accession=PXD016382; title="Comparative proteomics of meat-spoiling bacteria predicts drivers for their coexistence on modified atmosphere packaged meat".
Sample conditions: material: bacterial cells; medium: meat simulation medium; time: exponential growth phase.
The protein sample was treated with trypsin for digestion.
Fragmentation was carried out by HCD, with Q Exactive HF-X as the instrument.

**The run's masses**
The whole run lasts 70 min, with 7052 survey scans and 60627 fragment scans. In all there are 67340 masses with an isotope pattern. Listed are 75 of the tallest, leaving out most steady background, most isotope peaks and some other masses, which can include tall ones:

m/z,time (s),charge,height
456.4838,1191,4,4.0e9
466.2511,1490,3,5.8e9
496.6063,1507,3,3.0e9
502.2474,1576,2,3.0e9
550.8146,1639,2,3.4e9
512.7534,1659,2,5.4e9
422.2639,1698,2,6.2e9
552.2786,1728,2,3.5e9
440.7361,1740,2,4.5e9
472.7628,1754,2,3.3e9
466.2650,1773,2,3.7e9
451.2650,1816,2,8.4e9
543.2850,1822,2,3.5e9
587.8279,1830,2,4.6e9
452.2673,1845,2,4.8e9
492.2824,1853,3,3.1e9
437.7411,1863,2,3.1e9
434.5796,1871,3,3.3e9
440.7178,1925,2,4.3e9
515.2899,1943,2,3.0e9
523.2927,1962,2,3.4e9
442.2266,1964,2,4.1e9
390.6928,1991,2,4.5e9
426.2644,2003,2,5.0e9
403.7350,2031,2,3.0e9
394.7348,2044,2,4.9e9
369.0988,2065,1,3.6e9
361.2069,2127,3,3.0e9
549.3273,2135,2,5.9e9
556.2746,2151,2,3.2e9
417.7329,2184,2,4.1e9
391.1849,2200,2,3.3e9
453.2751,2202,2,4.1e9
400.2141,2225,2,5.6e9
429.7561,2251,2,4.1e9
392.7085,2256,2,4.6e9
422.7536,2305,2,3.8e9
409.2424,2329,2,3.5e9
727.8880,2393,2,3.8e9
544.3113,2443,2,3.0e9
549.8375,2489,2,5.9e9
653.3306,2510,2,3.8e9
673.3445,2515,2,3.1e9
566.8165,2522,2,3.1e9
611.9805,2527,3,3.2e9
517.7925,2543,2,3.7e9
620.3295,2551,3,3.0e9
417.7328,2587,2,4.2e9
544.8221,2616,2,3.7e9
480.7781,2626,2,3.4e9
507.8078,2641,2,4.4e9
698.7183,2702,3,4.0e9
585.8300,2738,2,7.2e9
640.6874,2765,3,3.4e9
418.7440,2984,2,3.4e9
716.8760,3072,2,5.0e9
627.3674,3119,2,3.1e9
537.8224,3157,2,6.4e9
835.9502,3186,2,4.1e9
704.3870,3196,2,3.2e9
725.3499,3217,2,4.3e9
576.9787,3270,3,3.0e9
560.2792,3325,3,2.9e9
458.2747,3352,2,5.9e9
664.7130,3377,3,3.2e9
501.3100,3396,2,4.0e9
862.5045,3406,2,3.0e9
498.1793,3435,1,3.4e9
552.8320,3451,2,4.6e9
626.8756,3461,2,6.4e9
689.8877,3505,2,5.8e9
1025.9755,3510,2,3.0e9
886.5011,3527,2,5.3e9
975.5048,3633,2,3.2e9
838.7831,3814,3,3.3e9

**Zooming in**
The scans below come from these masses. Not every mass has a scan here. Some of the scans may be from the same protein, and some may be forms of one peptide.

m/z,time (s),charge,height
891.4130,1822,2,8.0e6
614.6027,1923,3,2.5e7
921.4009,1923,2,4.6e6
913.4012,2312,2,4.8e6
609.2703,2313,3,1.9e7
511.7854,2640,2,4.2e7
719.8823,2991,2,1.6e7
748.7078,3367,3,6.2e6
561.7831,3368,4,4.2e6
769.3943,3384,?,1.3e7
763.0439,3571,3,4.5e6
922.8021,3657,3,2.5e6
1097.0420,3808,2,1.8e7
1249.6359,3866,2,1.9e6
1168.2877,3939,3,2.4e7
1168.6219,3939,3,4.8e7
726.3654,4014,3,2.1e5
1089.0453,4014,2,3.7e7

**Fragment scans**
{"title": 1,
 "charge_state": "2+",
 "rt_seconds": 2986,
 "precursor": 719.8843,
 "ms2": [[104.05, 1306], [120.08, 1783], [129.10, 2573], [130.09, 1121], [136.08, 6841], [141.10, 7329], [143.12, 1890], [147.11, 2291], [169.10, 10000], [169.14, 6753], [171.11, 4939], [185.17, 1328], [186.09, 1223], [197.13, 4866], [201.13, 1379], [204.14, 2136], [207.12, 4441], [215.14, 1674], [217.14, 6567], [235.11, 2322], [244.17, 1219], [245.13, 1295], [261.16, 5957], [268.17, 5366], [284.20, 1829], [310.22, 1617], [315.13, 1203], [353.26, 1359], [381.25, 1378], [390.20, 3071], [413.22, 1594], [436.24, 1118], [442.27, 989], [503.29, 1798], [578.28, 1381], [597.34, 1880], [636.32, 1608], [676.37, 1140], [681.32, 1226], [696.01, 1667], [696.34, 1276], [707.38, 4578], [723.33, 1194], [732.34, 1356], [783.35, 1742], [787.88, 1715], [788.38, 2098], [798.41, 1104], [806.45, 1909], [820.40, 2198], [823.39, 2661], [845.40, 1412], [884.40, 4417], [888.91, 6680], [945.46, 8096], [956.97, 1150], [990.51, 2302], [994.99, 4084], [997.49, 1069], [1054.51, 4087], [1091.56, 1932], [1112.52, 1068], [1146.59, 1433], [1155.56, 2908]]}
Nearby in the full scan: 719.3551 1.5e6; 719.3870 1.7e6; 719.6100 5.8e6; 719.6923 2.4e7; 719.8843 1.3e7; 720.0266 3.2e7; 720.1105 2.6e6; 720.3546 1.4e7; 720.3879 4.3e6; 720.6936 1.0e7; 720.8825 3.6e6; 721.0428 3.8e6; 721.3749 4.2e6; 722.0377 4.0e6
Plausible peptides:
1. VALTGLTM[+15.9949]AENFR [high]
Source protein: ATP synthase subunit beta (atpD, A0AB35FWI9)
Annotated peaks:
imm M	104.05
imm F	120.08
a2	143.12
b2	171.11
b3	284.20
y3	436.24
b5	442.27
y10²⁺	578.28
y5	636.32
y6	783.35
y7-CH4SO	820.40
y7	884.40
y9-CH4SO	990.51
y8	997.49
y9	1054.51
y10-CH4SO	1091.56
y10	1155.56

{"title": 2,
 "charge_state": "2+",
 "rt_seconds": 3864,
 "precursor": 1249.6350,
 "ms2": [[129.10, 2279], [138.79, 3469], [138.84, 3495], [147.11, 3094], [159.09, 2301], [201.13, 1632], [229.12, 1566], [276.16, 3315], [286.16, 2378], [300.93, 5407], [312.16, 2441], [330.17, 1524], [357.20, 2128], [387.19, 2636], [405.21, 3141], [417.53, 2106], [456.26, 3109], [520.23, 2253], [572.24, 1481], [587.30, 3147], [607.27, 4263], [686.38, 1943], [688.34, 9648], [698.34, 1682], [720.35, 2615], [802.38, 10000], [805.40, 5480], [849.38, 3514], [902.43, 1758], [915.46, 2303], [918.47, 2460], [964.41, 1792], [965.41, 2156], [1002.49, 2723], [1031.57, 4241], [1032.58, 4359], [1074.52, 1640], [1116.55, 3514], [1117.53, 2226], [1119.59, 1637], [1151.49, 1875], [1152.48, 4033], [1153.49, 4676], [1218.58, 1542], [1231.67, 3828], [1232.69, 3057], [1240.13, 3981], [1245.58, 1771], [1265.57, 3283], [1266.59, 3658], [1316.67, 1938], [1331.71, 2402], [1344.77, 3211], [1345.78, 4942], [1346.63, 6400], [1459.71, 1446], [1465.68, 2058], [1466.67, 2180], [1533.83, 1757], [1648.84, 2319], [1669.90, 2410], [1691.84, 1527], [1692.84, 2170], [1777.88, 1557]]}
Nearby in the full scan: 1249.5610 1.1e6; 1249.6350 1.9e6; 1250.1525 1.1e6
Plausible peptides:
1. YRELQDIISILGMDELSDEEK isolated at M+2 [high]
Source protein: ATP synthase subunit beta (atpD, A0AB35FWI9)
Annotated peaks:
y1-H2O	129.10
y1	147.11
y2	276.16
internal ELS-H2O	312.16
internal ELS	330.17
y3-H2O	387.19
y3	405.21
y4	520.23
y5	607.27
y6	720.35
b6	805.40
y7	849.38
b7	918.47
y8	964.41
y8+i	965.41
b8	1031.57
b8+i	1032.58
y10	1152.48
y10+i	1153.49
b10	1231.67
precursor-NH3²⁺	1240.13
y11	1265.57
b11	1344.77
b11+i	1345.78
y13	1465.68
y13+i	1466.67
y15	1691.84
y15+i	1692.84

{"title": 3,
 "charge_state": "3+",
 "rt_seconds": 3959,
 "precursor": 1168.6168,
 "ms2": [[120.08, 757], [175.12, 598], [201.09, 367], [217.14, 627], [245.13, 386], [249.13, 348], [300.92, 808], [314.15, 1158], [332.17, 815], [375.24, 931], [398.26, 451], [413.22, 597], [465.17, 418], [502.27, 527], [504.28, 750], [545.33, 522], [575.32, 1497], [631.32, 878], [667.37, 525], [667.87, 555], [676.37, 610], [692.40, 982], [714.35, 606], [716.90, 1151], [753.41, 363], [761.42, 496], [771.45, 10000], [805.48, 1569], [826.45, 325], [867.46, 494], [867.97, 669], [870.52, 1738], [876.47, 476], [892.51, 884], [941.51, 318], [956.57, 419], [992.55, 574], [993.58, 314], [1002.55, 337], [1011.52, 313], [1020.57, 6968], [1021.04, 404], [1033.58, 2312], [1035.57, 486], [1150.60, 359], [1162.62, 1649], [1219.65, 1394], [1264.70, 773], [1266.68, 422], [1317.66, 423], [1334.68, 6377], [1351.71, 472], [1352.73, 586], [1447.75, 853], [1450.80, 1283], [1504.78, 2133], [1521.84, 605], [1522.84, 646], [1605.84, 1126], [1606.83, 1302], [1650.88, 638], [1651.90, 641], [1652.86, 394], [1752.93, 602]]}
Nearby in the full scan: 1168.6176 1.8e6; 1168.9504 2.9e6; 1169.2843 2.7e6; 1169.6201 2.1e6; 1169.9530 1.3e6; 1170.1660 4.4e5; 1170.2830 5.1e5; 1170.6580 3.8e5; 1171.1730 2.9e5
Plausible peptides:
1. RIQFFLSQPFSVAETFTGIN[+0.9840]GEYVPVAETVR [high]
Source protein: ATP synthase subunit beta (atpD, A0AB35FWI9)
Annotated peaks:
imm F	120.08
y1	175.12
internal AE	201.09
internal PF-CO	217.14
internal PF	245.13
internal TF	249.13
internal PFS-H2O	314.15
internal PFS	332.17
y3	375.24
b3	398.26
internal N[+0.9840]GEY	465.17
b8-NH3²⁺	502.27
y4	504.28
b4	545.33
y5	575.32
internal PFSVAE	631.32
b11-H2O²⁺	667.37
b11-H2O²⁺+i	667.87
b11²⁺	676.37
b5	692.40
b12-H2O²⁺	716.90
b13²⁺	761.42
y7	771.45
b6	805.48
b15-H2O²⁺	867.46
b15-NH3²⁺	867.97
y8	870.52
b15²⁺	876.47
b7	892.51
b8	1020.57
y9	1033.58
y10	1162.62
y11	1219.65
b10	1264.70
b23²⁺	1317.66
y12	1334.68
y13	1447.75
b12	1450.80
y14	1504.78
b13	1521.84
b13+i	1522.84
y15	1605.84
b29-H2O²⁺	1606.83
b14	1650.88

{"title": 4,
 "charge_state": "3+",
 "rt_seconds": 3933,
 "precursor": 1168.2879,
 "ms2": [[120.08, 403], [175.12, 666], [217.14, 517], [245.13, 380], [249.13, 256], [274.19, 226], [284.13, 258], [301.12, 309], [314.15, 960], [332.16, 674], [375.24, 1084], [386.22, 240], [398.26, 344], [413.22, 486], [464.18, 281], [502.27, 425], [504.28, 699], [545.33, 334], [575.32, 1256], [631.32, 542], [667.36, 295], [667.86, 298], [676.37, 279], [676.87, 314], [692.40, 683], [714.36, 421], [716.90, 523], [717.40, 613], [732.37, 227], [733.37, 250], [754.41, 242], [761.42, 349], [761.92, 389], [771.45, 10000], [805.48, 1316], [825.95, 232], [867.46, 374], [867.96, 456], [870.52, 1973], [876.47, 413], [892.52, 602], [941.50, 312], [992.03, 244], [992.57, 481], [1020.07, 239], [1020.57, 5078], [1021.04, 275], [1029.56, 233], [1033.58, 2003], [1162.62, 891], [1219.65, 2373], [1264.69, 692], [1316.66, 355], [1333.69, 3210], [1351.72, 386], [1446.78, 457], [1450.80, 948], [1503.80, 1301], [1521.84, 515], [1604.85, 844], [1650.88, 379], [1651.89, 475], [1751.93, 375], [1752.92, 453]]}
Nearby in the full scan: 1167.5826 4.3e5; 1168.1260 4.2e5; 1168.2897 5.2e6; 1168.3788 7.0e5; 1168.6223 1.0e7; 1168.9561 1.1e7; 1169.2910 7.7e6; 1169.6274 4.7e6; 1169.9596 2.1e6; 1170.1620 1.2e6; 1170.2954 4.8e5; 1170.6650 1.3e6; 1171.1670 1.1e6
Against scan 3, the neutral mass is about 0.99 Da lighter. Recurring here: that scan's y3, y4, y5, y7, y8, y9, y10 and y11. Moved by the same mass: that scan's y12 to 1333.69, y13 to 1446.78, y14 to 1503.80, y15 to 1604.85.
Plausible peptides:
1. RIQFFLSQPFSVAETFTGINGEYVPVAETVR [high]
Source protein: ATP synthase subunit beta (atpD, A0AB35FWI9)
Annotated peaks:
imm F	120.08
y1	175.12
internal PF-CO	217.14
internal PF	245.13
internal TF	249.13
y2	274.19
internal NGE	301.12
internal PFS-H2O	314.15
internal PFS	332.16
y3	375.24
b3	398.26
internal NGEY	464.18
b8-NH3²⁺	502.27
y4	504.28
b4	545.33
y5	575.32
internal PFSVAE	631.32
b11-H2O²⁺	667.36
b11-NH3²⁺	667.86
b11²⁺	676.37
b11²⁺+i	676.87
b5	692.40
b12-H2O²⁺	716.90
b12-H2O²⁺+i	717.40
b13²⁺	761.42
b13²⁺+i	761.92
y7	771.45
b6	805.48
b14²⁺	825.95
b15-H2O²⁺	867.46
b15-NH3²⁺	867.96
y8	870.52
b15²⁺	876.47
b7	892.52
b16-NH3²⁺	941.50
b8	1020.57
y9	1033.58
y10	1162.62
y11	1219.65
b10	1264.69
y12-NH3	1316.66
y12	1333.69
b11	1351.72
y13	1446.78
b12	1450.80
y14	1503.80
b13	1521.84
y15	1604.85
b14	1650.88
b14+i	1651.89
b15	1751.93

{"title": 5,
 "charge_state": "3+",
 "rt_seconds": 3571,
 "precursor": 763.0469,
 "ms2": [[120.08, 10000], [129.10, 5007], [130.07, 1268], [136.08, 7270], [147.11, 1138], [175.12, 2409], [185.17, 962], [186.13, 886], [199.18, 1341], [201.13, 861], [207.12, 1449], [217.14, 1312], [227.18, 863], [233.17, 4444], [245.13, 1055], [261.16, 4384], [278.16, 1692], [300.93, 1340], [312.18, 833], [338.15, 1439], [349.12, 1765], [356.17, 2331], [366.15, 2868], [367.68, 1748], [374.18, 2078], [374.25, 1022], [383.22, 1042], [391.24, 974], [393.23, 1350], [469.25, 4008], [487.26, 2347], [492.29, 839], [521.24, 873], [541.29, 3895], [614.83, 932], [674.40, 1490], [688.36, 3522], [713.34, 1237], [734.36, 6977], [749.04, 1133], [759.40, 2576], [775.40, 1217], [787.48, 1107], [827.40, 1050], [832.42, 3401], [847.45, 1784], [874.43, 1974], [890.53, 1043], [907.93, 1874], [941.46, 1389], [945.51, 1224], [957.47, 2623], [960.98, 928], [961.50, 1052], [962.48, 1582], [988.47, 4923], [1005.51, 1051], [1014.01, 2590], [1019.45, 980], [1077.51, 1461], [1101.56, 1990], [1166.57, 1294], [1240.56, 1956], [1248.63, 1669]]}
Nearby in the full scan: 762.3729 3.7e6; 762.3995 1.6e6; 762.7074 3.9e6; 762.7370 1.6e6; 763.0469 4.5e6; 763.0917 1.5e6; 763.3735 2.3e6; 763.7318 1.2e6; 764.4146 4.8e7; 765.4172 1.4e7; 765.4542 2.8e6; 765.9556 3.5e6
Plausible peptides:
1. [+43.0058]-SFKDILDGKYDDLPEDAFR [medium]
Source protein: ATP synthase subunit beta (atpD, A0AB35FWI9), if the peptide is right
Annotated peaks:
imm F	120.08
imm Y	136.08
y1	175.12
y6²⁺	367.68
y3	393.23
b4	521.24
y12²⁺	713.34
y6	734.36
y14²⁺	827.40
y7	847.45
y16²⁺	941.46
y17²⁺	1005.51
y9	1077.51
y10	1240.56

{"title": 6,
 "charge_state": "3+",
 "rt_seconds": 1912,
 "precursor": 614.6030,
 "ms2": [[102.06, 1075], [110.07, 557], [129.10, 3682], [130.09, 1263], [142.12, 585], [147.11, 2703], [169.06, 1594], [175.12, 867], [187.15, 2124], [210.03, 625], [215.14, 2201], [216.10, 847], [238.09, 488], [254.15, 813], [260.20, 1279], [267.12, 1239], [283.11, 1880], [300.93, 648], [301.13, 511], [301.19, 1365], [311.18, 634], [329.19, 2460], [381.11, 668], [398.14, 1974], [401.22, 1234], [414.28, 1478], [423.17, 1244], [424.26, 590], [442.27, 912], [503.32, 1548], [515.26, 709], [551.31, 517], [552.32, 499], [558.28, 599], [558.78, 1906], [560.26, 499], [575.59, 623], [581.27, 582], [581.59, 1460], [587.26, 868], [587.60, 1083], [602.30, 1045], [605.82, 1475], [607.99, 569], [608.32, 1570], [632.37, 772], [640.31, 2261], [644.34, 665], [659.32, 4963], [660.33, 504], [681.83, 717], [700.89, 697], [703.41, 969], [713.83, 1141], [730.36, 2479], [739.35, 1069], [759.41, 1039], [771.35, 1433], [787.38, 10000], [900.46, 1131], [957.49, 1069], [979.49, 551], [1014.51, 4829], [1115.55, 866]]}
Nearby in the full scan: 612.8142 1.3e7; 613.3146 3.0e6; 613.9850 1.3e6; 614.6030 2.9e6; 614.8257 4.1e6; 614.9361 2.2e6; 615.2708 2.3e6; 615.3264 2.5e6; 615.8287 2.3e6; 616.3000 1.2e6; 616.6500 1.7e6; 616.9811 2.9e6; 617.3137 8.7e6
Plausible peptides:
1. EGNDM[+15.9949]YHEM[+15.9949]AESGVLK [high]
Source protein: ATP synthase subunit beta (atpD, A0AB35FWI9)
Annotated peaks:
a1	102.06
imm H	110.07
y1-H2O	129.10
y1-NH3	130.09
y1	147.11
b2-H2O	169.06
y2	260.20
b3-H2O	283.11
b4-H2O	398.14
y5	503.32
y10²⁺	558.78
y6	632.37
y11²⁺	640.31
y12-CH4SO²⁺	681.83
y7	703.41
y12²⁺	713.83
y13-CH4SO²⁺	739.35
y13²⁺	771.35
y9	979.49
Looks chimeric with: LTGGLGAGSNPER [z=2] - y1 175.12, b2 215.14, b4 329.19, y3 401.22, b5 442.27, y4 515.26, y5 602.30, y6 659.32, y7 730.36, y8 787.38, y9 900.46, y10 957.49, y11 1014.51, y12 1115.55

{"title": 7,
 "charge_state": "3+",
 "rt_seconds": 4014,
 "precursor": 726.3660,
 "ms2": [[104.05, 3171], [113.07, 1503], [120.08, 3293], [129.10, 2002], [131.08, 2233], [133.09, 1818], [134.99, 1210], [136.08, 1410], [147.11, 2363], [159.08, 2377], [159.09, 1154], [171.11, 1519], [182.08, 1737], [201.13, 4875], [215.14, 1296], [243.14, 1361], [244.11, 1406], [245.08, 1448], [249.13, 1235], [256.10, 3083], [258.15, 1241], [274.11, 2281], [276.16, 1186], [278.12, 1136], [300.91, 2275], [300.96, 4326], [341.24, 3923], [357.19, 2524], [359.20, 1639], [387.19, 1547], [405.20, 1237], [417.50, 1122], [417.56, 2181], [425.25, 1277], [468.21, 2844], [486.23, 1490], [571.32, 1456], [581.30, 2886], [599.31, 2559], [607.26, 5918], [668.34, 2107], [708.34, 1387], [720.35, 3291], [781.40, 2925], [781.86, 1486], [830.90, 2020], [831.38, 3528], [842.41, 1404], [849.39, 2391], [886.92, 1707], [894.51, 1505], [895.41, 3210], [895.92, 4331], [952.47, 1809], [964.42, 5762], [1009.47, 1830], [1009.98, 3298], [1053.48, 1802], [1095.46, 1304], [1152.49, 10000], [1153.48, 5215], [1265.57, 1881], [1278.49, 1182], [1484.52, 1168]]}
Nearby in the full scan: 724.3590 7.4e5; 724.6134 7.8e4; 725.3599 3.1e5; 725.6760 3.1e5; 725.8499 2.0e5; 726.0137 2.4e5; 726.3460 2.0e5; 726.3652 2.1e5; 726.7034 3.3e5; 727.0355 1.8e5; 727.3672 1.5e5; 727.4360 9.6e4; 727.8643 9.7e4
Plausible peptides:
1. ELQDIISILGMDELSDEEK [high]
Source protein: ATP synthase subunit beta (atpD, A0AB35FWI9)
Annotated peaks:
imm M	104.05
y1-H2O	129.10
y1	147.11
internal LG	171.11
internal IS	201.13
a2	215.14
b2	243.14
internal DE	245.08
y2-H2O	258.15
y2	276.16
y3-H2O	387.19
y3	405.20
b4-H2O	468.21
b4	486.23
a5	571.32
b5-H2O	581.30
b5	599.31
y5	607.26
y6	720.35
y7-H2O	831.38
y7	849.39
b8-H2O	894.51
y8	964.42
y9	1095.46
y10	1152.49
y11	1265.57

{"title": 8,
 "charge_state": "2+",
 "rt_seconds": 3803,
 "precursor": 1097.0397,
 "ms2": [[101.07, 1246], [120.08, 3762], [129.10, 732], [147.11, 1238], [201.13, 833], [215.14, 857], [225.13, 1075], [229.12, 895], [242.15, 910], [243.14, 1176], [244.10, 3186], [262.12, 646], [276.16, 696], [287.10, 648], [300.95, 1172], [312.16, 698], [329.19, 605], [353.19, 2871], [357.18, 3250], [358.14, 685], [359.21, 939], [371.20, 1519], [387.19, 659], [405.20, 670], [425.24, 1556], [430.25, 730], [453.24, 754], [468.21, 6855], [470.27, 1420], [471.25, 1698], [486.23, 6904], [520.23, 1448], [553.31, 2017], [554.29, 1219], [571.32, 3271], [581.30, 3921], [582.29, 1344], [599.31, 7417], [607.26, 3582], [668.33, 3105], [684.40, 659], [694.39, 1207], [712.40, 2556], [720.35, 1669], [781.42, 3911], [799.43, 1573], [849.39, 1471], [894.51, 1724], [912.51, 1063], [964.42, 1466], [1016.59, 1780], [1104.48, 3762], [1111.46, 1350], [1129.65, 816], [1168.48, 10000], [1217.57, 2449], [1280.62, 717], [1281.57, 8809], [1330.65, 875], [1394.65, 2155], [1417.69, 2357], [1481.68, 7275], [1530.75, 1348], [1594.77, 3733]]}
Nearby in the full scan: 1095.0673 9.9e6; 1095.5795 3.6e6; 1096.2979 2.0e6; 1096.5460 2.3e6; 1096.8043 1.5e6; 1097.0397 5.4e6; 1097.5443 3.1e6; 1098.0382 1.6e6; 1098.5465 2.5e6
Relative to scan 7, this peptide measures about 15.99 Da heavier. Shared peaks include scan 7's b5, y1, y2, y3, y5, y6, y7 and y8. Shifted by that mass: that scan's y9 to 1111.46, y10 to 1168.48, y11 to 1281.57.
Plausible peptides:
1. ELQDIISILGM[+15.9949]DELSDEEK [high]
Source protein: ATP synthase subunit beta (atpD, A0AB35FWI9)
Annotated peaks:
imm Q	101.07
y1-H2O	129.10
y1	147.11
internal IS	201.13
a2	215.14
b2-H2O	225.13
internal DI	229.12
internal LQ	242.15
b2	243.14
internal QD	244.10
y2	276.16
b3-H2O	353.19
internal LQD	357.18
b3	371.20
y3-H2O	387.19
y3	405.20
b4-H2O	468.21
internal LQDI	470.27
b4	486.23
y4	520.23
a5	571.32
b5-H2O	581.30
b5	599.31
y5	607.26
a6	684.40
b6-H2O	694.39
b6	712.40
y6	720.35
b7-H2O	781.42
b7	799.43
y7	849.39
b8-H2O	894.51
b8	912.51
y8	964.42
y10-CH4SO	1104.48
y9	1111.46
y10	1168.48
y11-CH4SO	1217.57
y11	1281.57
y12-CH4SO	1330.65
y12	1394.65
y13-CH4SO	1417.69
y13	1481.68
y14	1594.77

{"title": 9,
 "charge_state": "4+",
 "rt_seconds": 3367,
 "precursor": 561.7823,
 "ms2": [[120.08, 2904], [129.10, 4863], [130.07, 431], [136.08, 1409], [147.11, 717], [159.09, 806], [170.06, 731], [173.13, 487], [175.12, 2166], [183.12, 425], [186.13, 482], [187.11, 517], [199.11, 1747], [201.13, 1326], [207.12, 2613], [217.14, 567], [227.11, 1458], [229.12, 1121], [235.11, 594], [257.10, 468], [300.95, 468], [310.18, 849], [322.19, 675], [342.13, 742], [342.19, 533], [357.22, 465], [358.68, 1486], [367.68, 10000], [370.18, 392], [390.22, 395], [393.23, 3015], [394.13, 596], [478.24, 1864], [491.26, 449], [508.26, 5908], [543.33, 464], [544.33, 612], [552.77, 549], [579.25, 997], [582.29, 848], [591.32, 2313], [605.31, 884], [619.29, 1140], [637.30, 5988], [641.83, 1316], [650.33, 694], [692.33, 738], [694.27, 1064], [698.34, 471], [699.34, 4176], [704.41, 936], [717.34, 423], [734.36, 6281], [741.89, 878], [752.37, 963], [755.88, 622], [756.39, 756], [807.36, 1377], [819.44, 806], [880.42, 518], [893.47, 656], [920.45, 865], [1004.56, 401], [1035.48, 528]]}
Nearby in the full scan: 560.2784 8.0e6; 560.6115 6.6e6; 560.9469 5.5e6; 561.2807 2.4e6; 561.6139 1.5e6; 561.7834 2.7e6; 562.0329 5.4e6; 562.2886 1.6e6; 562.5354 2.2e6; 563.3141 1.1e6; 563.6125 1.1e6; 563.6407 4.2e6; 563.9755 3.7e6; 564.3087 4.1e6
Plausible peptides:
1. SFKDILDGKYDDLPEDAFR [high]
Source protein: ATP synthase subunit beta (atpD, A0AB35FWI9)
Annotated peaks:
imm F	120.08
imm Y	136.08
y1	175.12
internal GK	186.13
internal PE-CO	199.11
internal DI-CO	201.13
a2	207.12
internal PE	227.11
internal DI	229.12
b2	235.11
y2	322.19
internal PED	342.13
internal KDI	357.22
y6-H2O²⁺	358.68
y6²⁺	367.68
y3	393.23
internal YDD	394.13
b4	478.24
y4	508.26
b5	591.32
y5-H2O	619.29
y5	637.30
b11²⁺	641.83
b12²⁺	699.34
b6	704.41
y6	734.36
b13²⁺	755.88
b13²⁺+i	756.39
b7	819.44
b9	1004.56

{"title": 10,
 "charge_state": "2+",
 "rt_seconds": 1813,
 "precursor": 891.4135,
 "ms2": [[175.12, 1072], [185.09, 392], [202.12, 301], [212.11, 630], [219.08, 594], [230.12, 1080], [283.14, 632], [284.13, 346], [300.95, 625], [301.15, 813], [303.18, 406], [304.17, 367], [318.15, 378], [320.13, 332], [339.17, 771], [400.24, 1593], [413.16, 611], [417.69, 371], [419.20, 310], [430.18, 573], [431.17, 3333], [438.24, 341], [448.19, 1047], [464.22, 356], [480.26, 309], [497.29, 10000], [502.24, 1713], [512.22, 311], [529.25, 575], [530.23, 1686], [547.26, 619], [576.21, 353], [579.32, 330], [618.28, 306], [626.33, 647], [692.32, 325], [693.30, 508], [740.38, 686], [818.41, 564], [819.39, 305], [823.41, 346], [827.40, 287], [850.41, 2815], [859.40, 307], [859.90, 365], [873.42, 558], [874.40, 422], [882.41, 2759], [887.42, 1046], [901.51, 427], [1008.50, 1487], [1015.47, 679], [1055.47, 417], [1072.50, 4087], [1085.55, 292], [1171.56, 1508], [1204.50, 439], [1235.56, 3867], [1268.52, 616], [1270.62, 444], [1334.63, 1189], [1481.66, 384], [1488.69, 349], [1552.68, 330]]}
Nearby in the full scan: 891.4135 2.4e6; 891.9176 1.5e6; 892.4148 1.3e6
Plausible peptides:
1. QTAM[+15.9949]VYGQM[+15.9949]NEPPGAR [high]
Source protein: ATP synthase subunit beta (atpD, A0AB35FWI9)
Annotated peaks:
y1	175.12
a2	202.12
b2-H2O	212.11
internal AM[+15.9949]	219.08
b2	230.12
b3-H2O	283.14
b3-NH3	284.13
b3	301.15
y3	303.18
internal AM[+15.9949]V	318.15
internal TAM[+15.9949]	320.13
y4	400.24
internal TAM[+15.9949]V	419.20
b4-H2O	430.18
b4-NH3	431.17
b4	448.19
y5-NH3	480.26
y5	497.29
b5-H2O	529.25
b5-NH3	530.23
b5	547.26
y11²⁺	618.28
y6	626.33
b6-H2O	692.32
b6-NH3	693.30
y7	740.38
y8-CH4SO	823.41
precursor-H2O²⁺	882.41
y8	887.42
y10-CH4SO	1008.50
y9	1015.47
y10-NH3	1055.47
y10	1072.50
y11-CH4SO	1171.56
y11	1235.56
b11-NH3	1268.52
y12	1334.63
y13	1481.66

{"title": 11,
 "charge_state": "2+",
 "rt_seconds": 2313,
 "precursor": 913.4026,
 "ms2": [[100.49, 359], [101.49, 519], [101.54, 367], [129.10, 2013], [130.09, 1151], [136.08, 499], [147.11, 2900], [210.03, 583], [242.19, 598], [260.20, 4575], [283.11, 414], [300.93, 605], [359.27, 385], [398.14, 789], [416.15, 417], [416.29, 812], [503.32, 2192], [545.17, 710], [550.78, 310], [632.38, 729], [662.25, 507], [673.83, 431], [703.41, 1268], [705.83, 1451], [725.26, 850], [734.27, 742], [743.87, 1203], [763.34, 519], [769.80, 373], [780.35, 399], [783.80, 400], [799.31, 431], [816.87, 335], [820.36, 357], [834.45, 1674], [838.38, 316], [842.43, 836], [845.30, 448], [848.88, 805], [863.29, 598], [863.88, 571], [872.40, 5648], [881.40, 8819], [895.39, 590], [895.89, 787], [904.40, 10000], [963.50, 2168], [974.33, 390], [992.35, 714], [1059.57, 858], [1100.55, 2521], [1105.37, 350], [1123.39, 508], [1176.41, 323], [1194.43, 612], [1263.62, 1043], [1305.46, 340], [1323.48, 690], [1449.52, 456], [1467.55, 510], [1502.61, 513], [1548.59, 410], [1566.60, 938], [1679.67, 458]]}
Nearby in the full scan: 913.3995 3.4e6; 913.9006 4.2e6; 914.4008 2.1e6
Relative to scan 6, the neutral mass is about 16.00 Da lighter. Recurring here: that scan's y1, y2, y5, y6 and y7. Shifted by that mass, divided by the ion's charge: scan 6's y9 to 963.50, y10²⁺ to 550.78, y12²⁺ to 705.83, y13²⁺ to 763.34.
Plausible peptides:
1. EGNDM[+15.9949]YHEMAESGVLK [high]
Source protein: ATP synthase subunit beta (atpD, A0AB35FWI9)
Annotated peaks:
y1-H2O	129.10
y1-NH3	130.09
imm Y	136.08
y1	147.11
y2-H2O	242.19
y2	260.20
b3-H2O	283.11
y3	359.27
b4-H2O	398.14
b4	416.15
y4	416.29
y5	503.32
b5-H2O	545.17
y10²⁺	550.78
y6	632.38
b11²⁺	662.25
y12-CH4SO²⁺	673.83
y7	703.41
y12²⁺	705.83
b13-H2O²⁺	725.26
b13²⁺	734.27
y13²⁺	763.34
b14²⁺	783.80
b7-CH4SO	799.31
y14²⁺	820.36
y8	834.45
b7-H2O	845.30
y15²⁺	848.88
precursor-CH4SO²⁺	881.40
precursor-H2O²⁺	904.40
y9	963.50
b8-H2O	974.33
b8	992.35
y10	1100.55
b9-H2O	1105.37
b9	1123.39
b10-H2O	1176.41
b10	1194.43
y11	1263.62
b11-H2O	1305.46
b11	1323.48
b13-H2O	1449.52
b13	1467.55
b14-CH4SO	1502.61
b14-H2O	1548.59
b14	1566.60
b15	1679.67

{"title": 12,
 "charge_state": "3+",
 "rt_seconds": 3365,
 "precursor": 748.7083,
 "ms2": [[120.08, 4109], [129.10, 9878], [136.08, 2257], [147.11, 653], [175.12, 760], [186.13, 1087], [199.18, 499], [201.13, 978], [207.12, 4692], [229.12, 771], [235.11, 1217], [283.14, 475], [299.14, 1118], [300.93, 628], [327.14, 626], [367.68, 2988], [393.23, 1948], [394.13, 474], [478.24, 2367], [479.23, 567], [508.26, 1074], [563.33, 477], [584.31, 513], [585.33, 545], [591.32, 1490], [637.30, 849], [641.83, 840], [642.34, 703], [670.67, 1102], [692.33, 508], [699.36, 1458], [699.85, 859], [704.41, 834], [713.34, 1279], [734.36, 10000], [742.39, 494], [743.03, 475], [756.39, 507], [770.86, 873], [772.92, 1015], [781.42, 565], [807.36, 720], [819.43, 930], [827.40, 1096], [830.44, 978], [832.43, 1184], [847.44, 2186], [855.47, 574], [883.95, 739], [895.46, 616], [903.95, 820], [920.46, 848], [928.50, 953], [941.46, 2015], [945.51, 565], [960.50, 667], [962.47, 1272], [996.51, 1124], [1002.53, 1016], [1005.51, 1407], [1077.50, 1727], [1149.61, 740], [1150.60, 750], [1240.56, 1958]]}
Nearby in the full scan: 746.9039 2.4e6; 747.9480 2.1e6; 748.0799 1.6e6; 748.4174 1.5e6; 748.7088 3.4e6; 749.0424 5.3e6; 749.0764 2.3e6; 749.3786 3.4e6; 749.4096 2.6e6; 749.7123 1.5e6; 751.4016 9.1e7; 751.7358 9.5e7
Same neutral mass as scan 9, at another charge and at about the same time. The peaks in common include that scan's b7, b11²⁺, y1, y3, y4, y5, y6 and y6²⁺.
Plausible peptides:
1. SFKDILDGKYDDLPEDAFR [high]
Source protein: ATP synthase subunit beta (atpD, A0AB35FWI9)
Annotated peaks:
imm F	120.08
imm Y	136.08
y1	175.12
internal GK	186.13
internal DI-CO	201.13
a2	207.12
internal DI	229.12
b2	235.11
y6²⁺	367.68
y3	393.23
internal YDD	394.13
b4	478.24
y4	508.26
a5	563.33
b10²⁺	584.31
b5	591.32
y5	637.30
b11²⁺	641.83
y17³⁺	670.67
y12²⁺	713.34
y6	734.36
precursor-NH3³⁺	743.03
y13²⁺	770.86
b7	819.43
y14²⁺	827.40
y7	847.44
y15²⁺	883.95
y16²⁺	941.46
y8	962.47
y17-H2O²⁺	996.51
y17²⁺	1005.51
y9	1077.50
b10-H2O	1149.61
b10-NH3	1150.60
y10	1240.56

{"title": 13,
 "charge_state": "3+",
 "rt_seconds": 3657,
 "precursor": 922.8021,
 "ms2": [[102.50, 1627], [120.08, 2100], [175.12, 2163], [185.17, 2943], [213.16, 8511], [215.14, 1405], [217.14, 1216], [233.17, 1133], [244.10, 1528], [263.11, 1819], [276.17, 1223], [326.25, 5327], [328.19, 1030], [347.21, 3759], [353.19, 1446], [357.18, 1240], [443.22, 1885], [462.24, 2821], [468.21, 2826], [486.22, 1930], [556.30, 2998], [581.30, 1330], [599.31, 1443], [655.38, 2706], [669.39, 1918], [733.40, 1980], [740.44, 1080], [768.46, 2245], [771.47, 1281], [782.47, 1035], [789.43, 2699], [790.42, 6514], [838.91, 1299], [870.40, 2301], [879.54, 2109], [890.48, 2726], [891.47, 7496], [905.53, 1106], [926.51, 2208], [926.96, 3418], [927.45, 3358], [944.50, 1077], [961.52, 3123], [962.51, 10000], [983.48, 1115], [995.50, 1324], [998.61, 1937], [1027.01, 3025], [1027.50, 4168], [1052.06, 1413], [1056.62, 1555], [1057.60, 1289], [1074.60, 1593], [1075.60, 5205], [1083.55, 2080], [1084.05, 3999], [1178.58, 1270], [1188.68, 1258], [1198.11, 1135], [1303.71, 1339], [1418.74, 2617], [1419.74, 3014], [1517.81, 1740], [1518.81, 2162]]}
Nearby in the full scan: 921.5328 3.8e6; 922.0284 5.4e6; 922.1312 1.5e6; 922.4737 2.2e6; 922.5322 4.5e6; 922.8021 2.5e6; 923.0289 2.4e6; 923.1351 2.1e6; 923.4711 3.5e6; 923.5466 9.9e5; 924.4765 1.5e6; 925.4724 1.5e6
Plausible peptides:
1. ELQDIISILGM[+15.9949]DELSDEEKTTVNR isolated at M+2 [fairly high]
Source protein: ATP synthase subunit beta (atpD, A0AB35FWI9)
Annotated peaks:
y1	175.12
a2	215.14
b3-H2O	353.19
b4-H2O	468.21
b4	486.22
b5-H2O	581.30
b5	599.31
y15²⁺	870.40
y17²⁺	983.48
y18²⁺	1027.01
y18²⁺+i	1027.50
y19²⁺	1083.55
y19²⁺+i	1084.05
y10	1178.58

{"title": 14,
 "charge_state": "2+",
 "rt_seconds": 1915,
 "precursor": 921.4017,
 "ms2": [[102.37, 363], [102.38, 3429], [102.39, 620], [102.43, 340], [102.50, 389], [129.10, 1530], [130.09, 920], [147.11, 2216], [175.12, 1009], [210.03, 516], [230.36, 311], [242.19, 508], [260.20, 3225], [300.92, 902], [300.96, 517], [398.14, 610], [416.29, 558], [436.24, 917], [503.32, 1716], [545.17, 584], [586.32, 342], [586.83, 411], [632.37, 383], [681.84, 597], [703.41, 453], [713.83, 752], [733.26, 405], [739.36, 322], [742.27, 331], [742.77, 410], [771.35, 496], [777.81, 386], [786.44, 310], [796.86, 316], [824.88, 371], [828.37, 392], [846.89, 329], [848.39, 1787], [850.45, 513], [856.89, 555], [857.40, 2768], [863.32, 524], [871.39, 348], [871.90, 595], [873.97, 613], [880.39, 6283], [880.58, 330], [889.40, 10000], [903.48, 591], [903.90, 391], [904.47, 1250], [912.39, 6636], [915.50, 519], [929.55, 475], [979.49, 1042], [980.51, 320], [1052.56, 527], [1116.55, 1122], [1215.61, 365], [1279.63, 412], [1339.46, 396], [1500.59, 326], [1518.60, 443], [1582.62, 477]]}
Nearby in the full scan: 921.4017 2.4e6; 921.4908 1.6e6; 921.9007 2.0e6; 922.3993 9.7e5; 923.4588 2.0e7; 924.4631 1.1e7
The same neutral mass as scan 6, in a different charge state and at about the same time. Recurring here: that scan's y1, y2, y5, y6, y7, y9, y12²⁺ and y13²⁺.
Plausible peptides:
1. EGNDM[+15.9949]YHEM[+15.9949]AESGVLK [high]
Source protein: ATP synthase subunit beta (atpD, A0AB35FWI9)
Annotated peaks:
y1-H2O	129.10
y1-NH3	130.09
y1	147.11
y2-H2O	242.19
y2	260.20
b4-H2O	398.14
y4	416.29
y5	503.32
b5-H2O	545.17
y6	632.37
y12-CH4SO²⁺	681.84
y7	703.41
y12²⁺	713.83
b13-H2O²⁺	733.26
b13²⁺	742.27
b13²⁺+i	742.77
y13²⁺	771.35
y15-CH4SO²⁺	824.88
y14²⁺	828.37
y8	850.45
y15²⁺	856.89
b7	863.32
precursor-CH4SO²⁺	889.40
precursor-H2O²⁺	912.39
y9-CH4SO	915.50
y9	979.49
y10	1116.55
y11-CH4SO	1215.61
y11	1279.63
b14-CH4SO	1518.60
b14	1582.62

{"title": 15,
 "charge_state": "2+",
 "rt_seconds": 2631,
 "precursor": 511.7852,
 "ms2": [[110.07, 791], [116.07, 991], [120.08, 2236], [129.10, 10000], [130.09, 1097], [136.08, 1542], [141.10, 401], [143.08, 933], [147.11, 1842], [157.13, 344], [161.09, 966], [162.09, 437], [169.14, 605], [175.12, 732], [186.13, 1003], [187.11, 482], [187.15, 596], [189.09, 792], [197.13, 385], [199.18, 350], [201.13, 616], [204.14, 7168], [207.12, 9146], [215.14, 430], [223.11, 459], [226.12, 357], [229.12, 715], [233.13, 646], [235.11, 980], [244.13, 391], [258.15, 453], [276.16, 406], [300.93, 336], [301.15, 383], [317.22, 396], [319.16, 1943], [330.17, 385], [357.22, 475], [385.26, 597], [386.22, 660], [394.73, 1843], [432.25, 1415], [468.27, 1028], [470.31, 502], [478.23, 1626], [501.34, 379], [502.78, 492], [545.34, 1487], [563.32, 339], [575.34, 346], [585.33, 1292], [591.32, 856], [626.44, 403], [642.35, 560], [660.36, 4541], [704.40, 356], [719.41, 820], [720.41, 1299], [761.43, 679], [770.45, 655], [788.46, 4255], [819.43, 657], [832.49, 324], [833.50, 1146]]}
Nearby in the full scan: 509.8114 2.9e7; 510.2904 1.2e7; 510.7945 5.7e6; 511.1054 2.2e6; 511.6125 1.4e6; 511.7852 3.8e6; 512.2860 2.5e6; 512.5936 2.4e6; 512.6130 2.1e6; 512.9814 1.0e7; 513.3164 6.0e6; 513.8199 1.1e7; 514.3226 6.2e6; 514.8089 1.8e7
Relative to scan 9, this peptide measures about 1221.54 Da lighter. The peaks in common include that scan's b2, b4, b5, b6 and b7.
Plausible peptides:
1. SFKDILDGK [high]
Source protein: ATP synthase subunit beta (atpD, A0AB35FWI9)
Annotated peaks:
imm F	120.08
y1-H2O	129.10
y1-NH3	130.09
y1	147.11
y2-H2O	186.13
y2-NH3	187.11
internal DI-CO	201.13
y2	204.14
a2	207.12
internal DI	229.12
b2	235.11
internal KD	244.13
y3-H2O	301.15
y3	319.16
y7-NH3²⁺	386.22
y7²⁺	394.73
y4	432.25
y8²⁺	468.27
internal KDIL	470.31
b4	478.23
precursor-H2O²⁺	502.78
y5	545.34
a5	563.32
b5	591.32
y6-H2O	642.35
y6	660.36
b6	704.40
y7-H2O	770.45
y7	788.46
b7	819.43

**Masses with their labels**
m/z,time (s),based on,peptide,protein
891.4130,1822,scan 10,QTAM[+15.9949]VYGQM[+15.9949]NEPPGAR,atpD
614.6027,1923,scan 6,EGNDM[+15.9949]YHEM[+15.9949]AESGVLK,atpD
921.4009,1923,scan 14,EGNDM[+15.9949]YHEM[+15.9949]AESGVLK,atpD
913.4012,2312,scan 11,EGNDM[+15.9949]YHEMAESGVLK,atpD
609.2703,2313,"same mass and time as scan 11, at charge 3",EGNDM[+15.9949]YHEMAESGVLK,atpD
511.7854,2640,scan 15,SFKDILDGK,atpD
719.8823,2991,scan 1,VALTGLTM[+15.9949]AENFR,atpD
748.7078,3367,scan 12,SFKDILDGKYDDLPEDAFR,atpD
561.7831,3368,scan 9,SFKDILDGKYDDLPEDAFR,atpD
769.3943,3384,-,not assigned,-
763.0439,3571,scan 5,[+43.0058]-SFKDILDGKYDDLPEDAFR (uncertain),"atpD, if the peptide is right"
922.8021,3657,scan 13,ELQDIISILGM[+15.9949]DELSDEEKTTVNR isolated at M+2,atpD
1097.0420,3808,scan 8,ELQDIISILGM[+15.9949]DELSDEEK,atpD
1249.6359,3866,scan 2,YRELQDIISILGMDELSDEEK isolated at M+2,atpD
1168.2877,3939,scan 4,RIQFFLSQPFSVAETFTGINGEYVPVAETVR,atpD
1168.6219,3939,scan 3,RIQFFLSQPFSVAETFTGIN[+0.9840]GEYVPVAETVR,atpD
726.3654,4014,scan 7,ELQDIISILGMDELSDEEK,atpD
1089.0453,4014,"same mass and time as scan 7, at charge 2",ELQDIISILGMDELSDEEK,atpD

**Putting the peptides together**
- Scans 1, 2, 3, 4, 6, 7, 8, 9, 10, 11, 12, 13, 14 and 15: 9 peptides of ATP synthase subunit beta (atpD, A0AB35FWI9). These scans cover residues 189-220, 223-235, 372-397 and 400-449 of its 466 residues. Scan 5 may belong here too.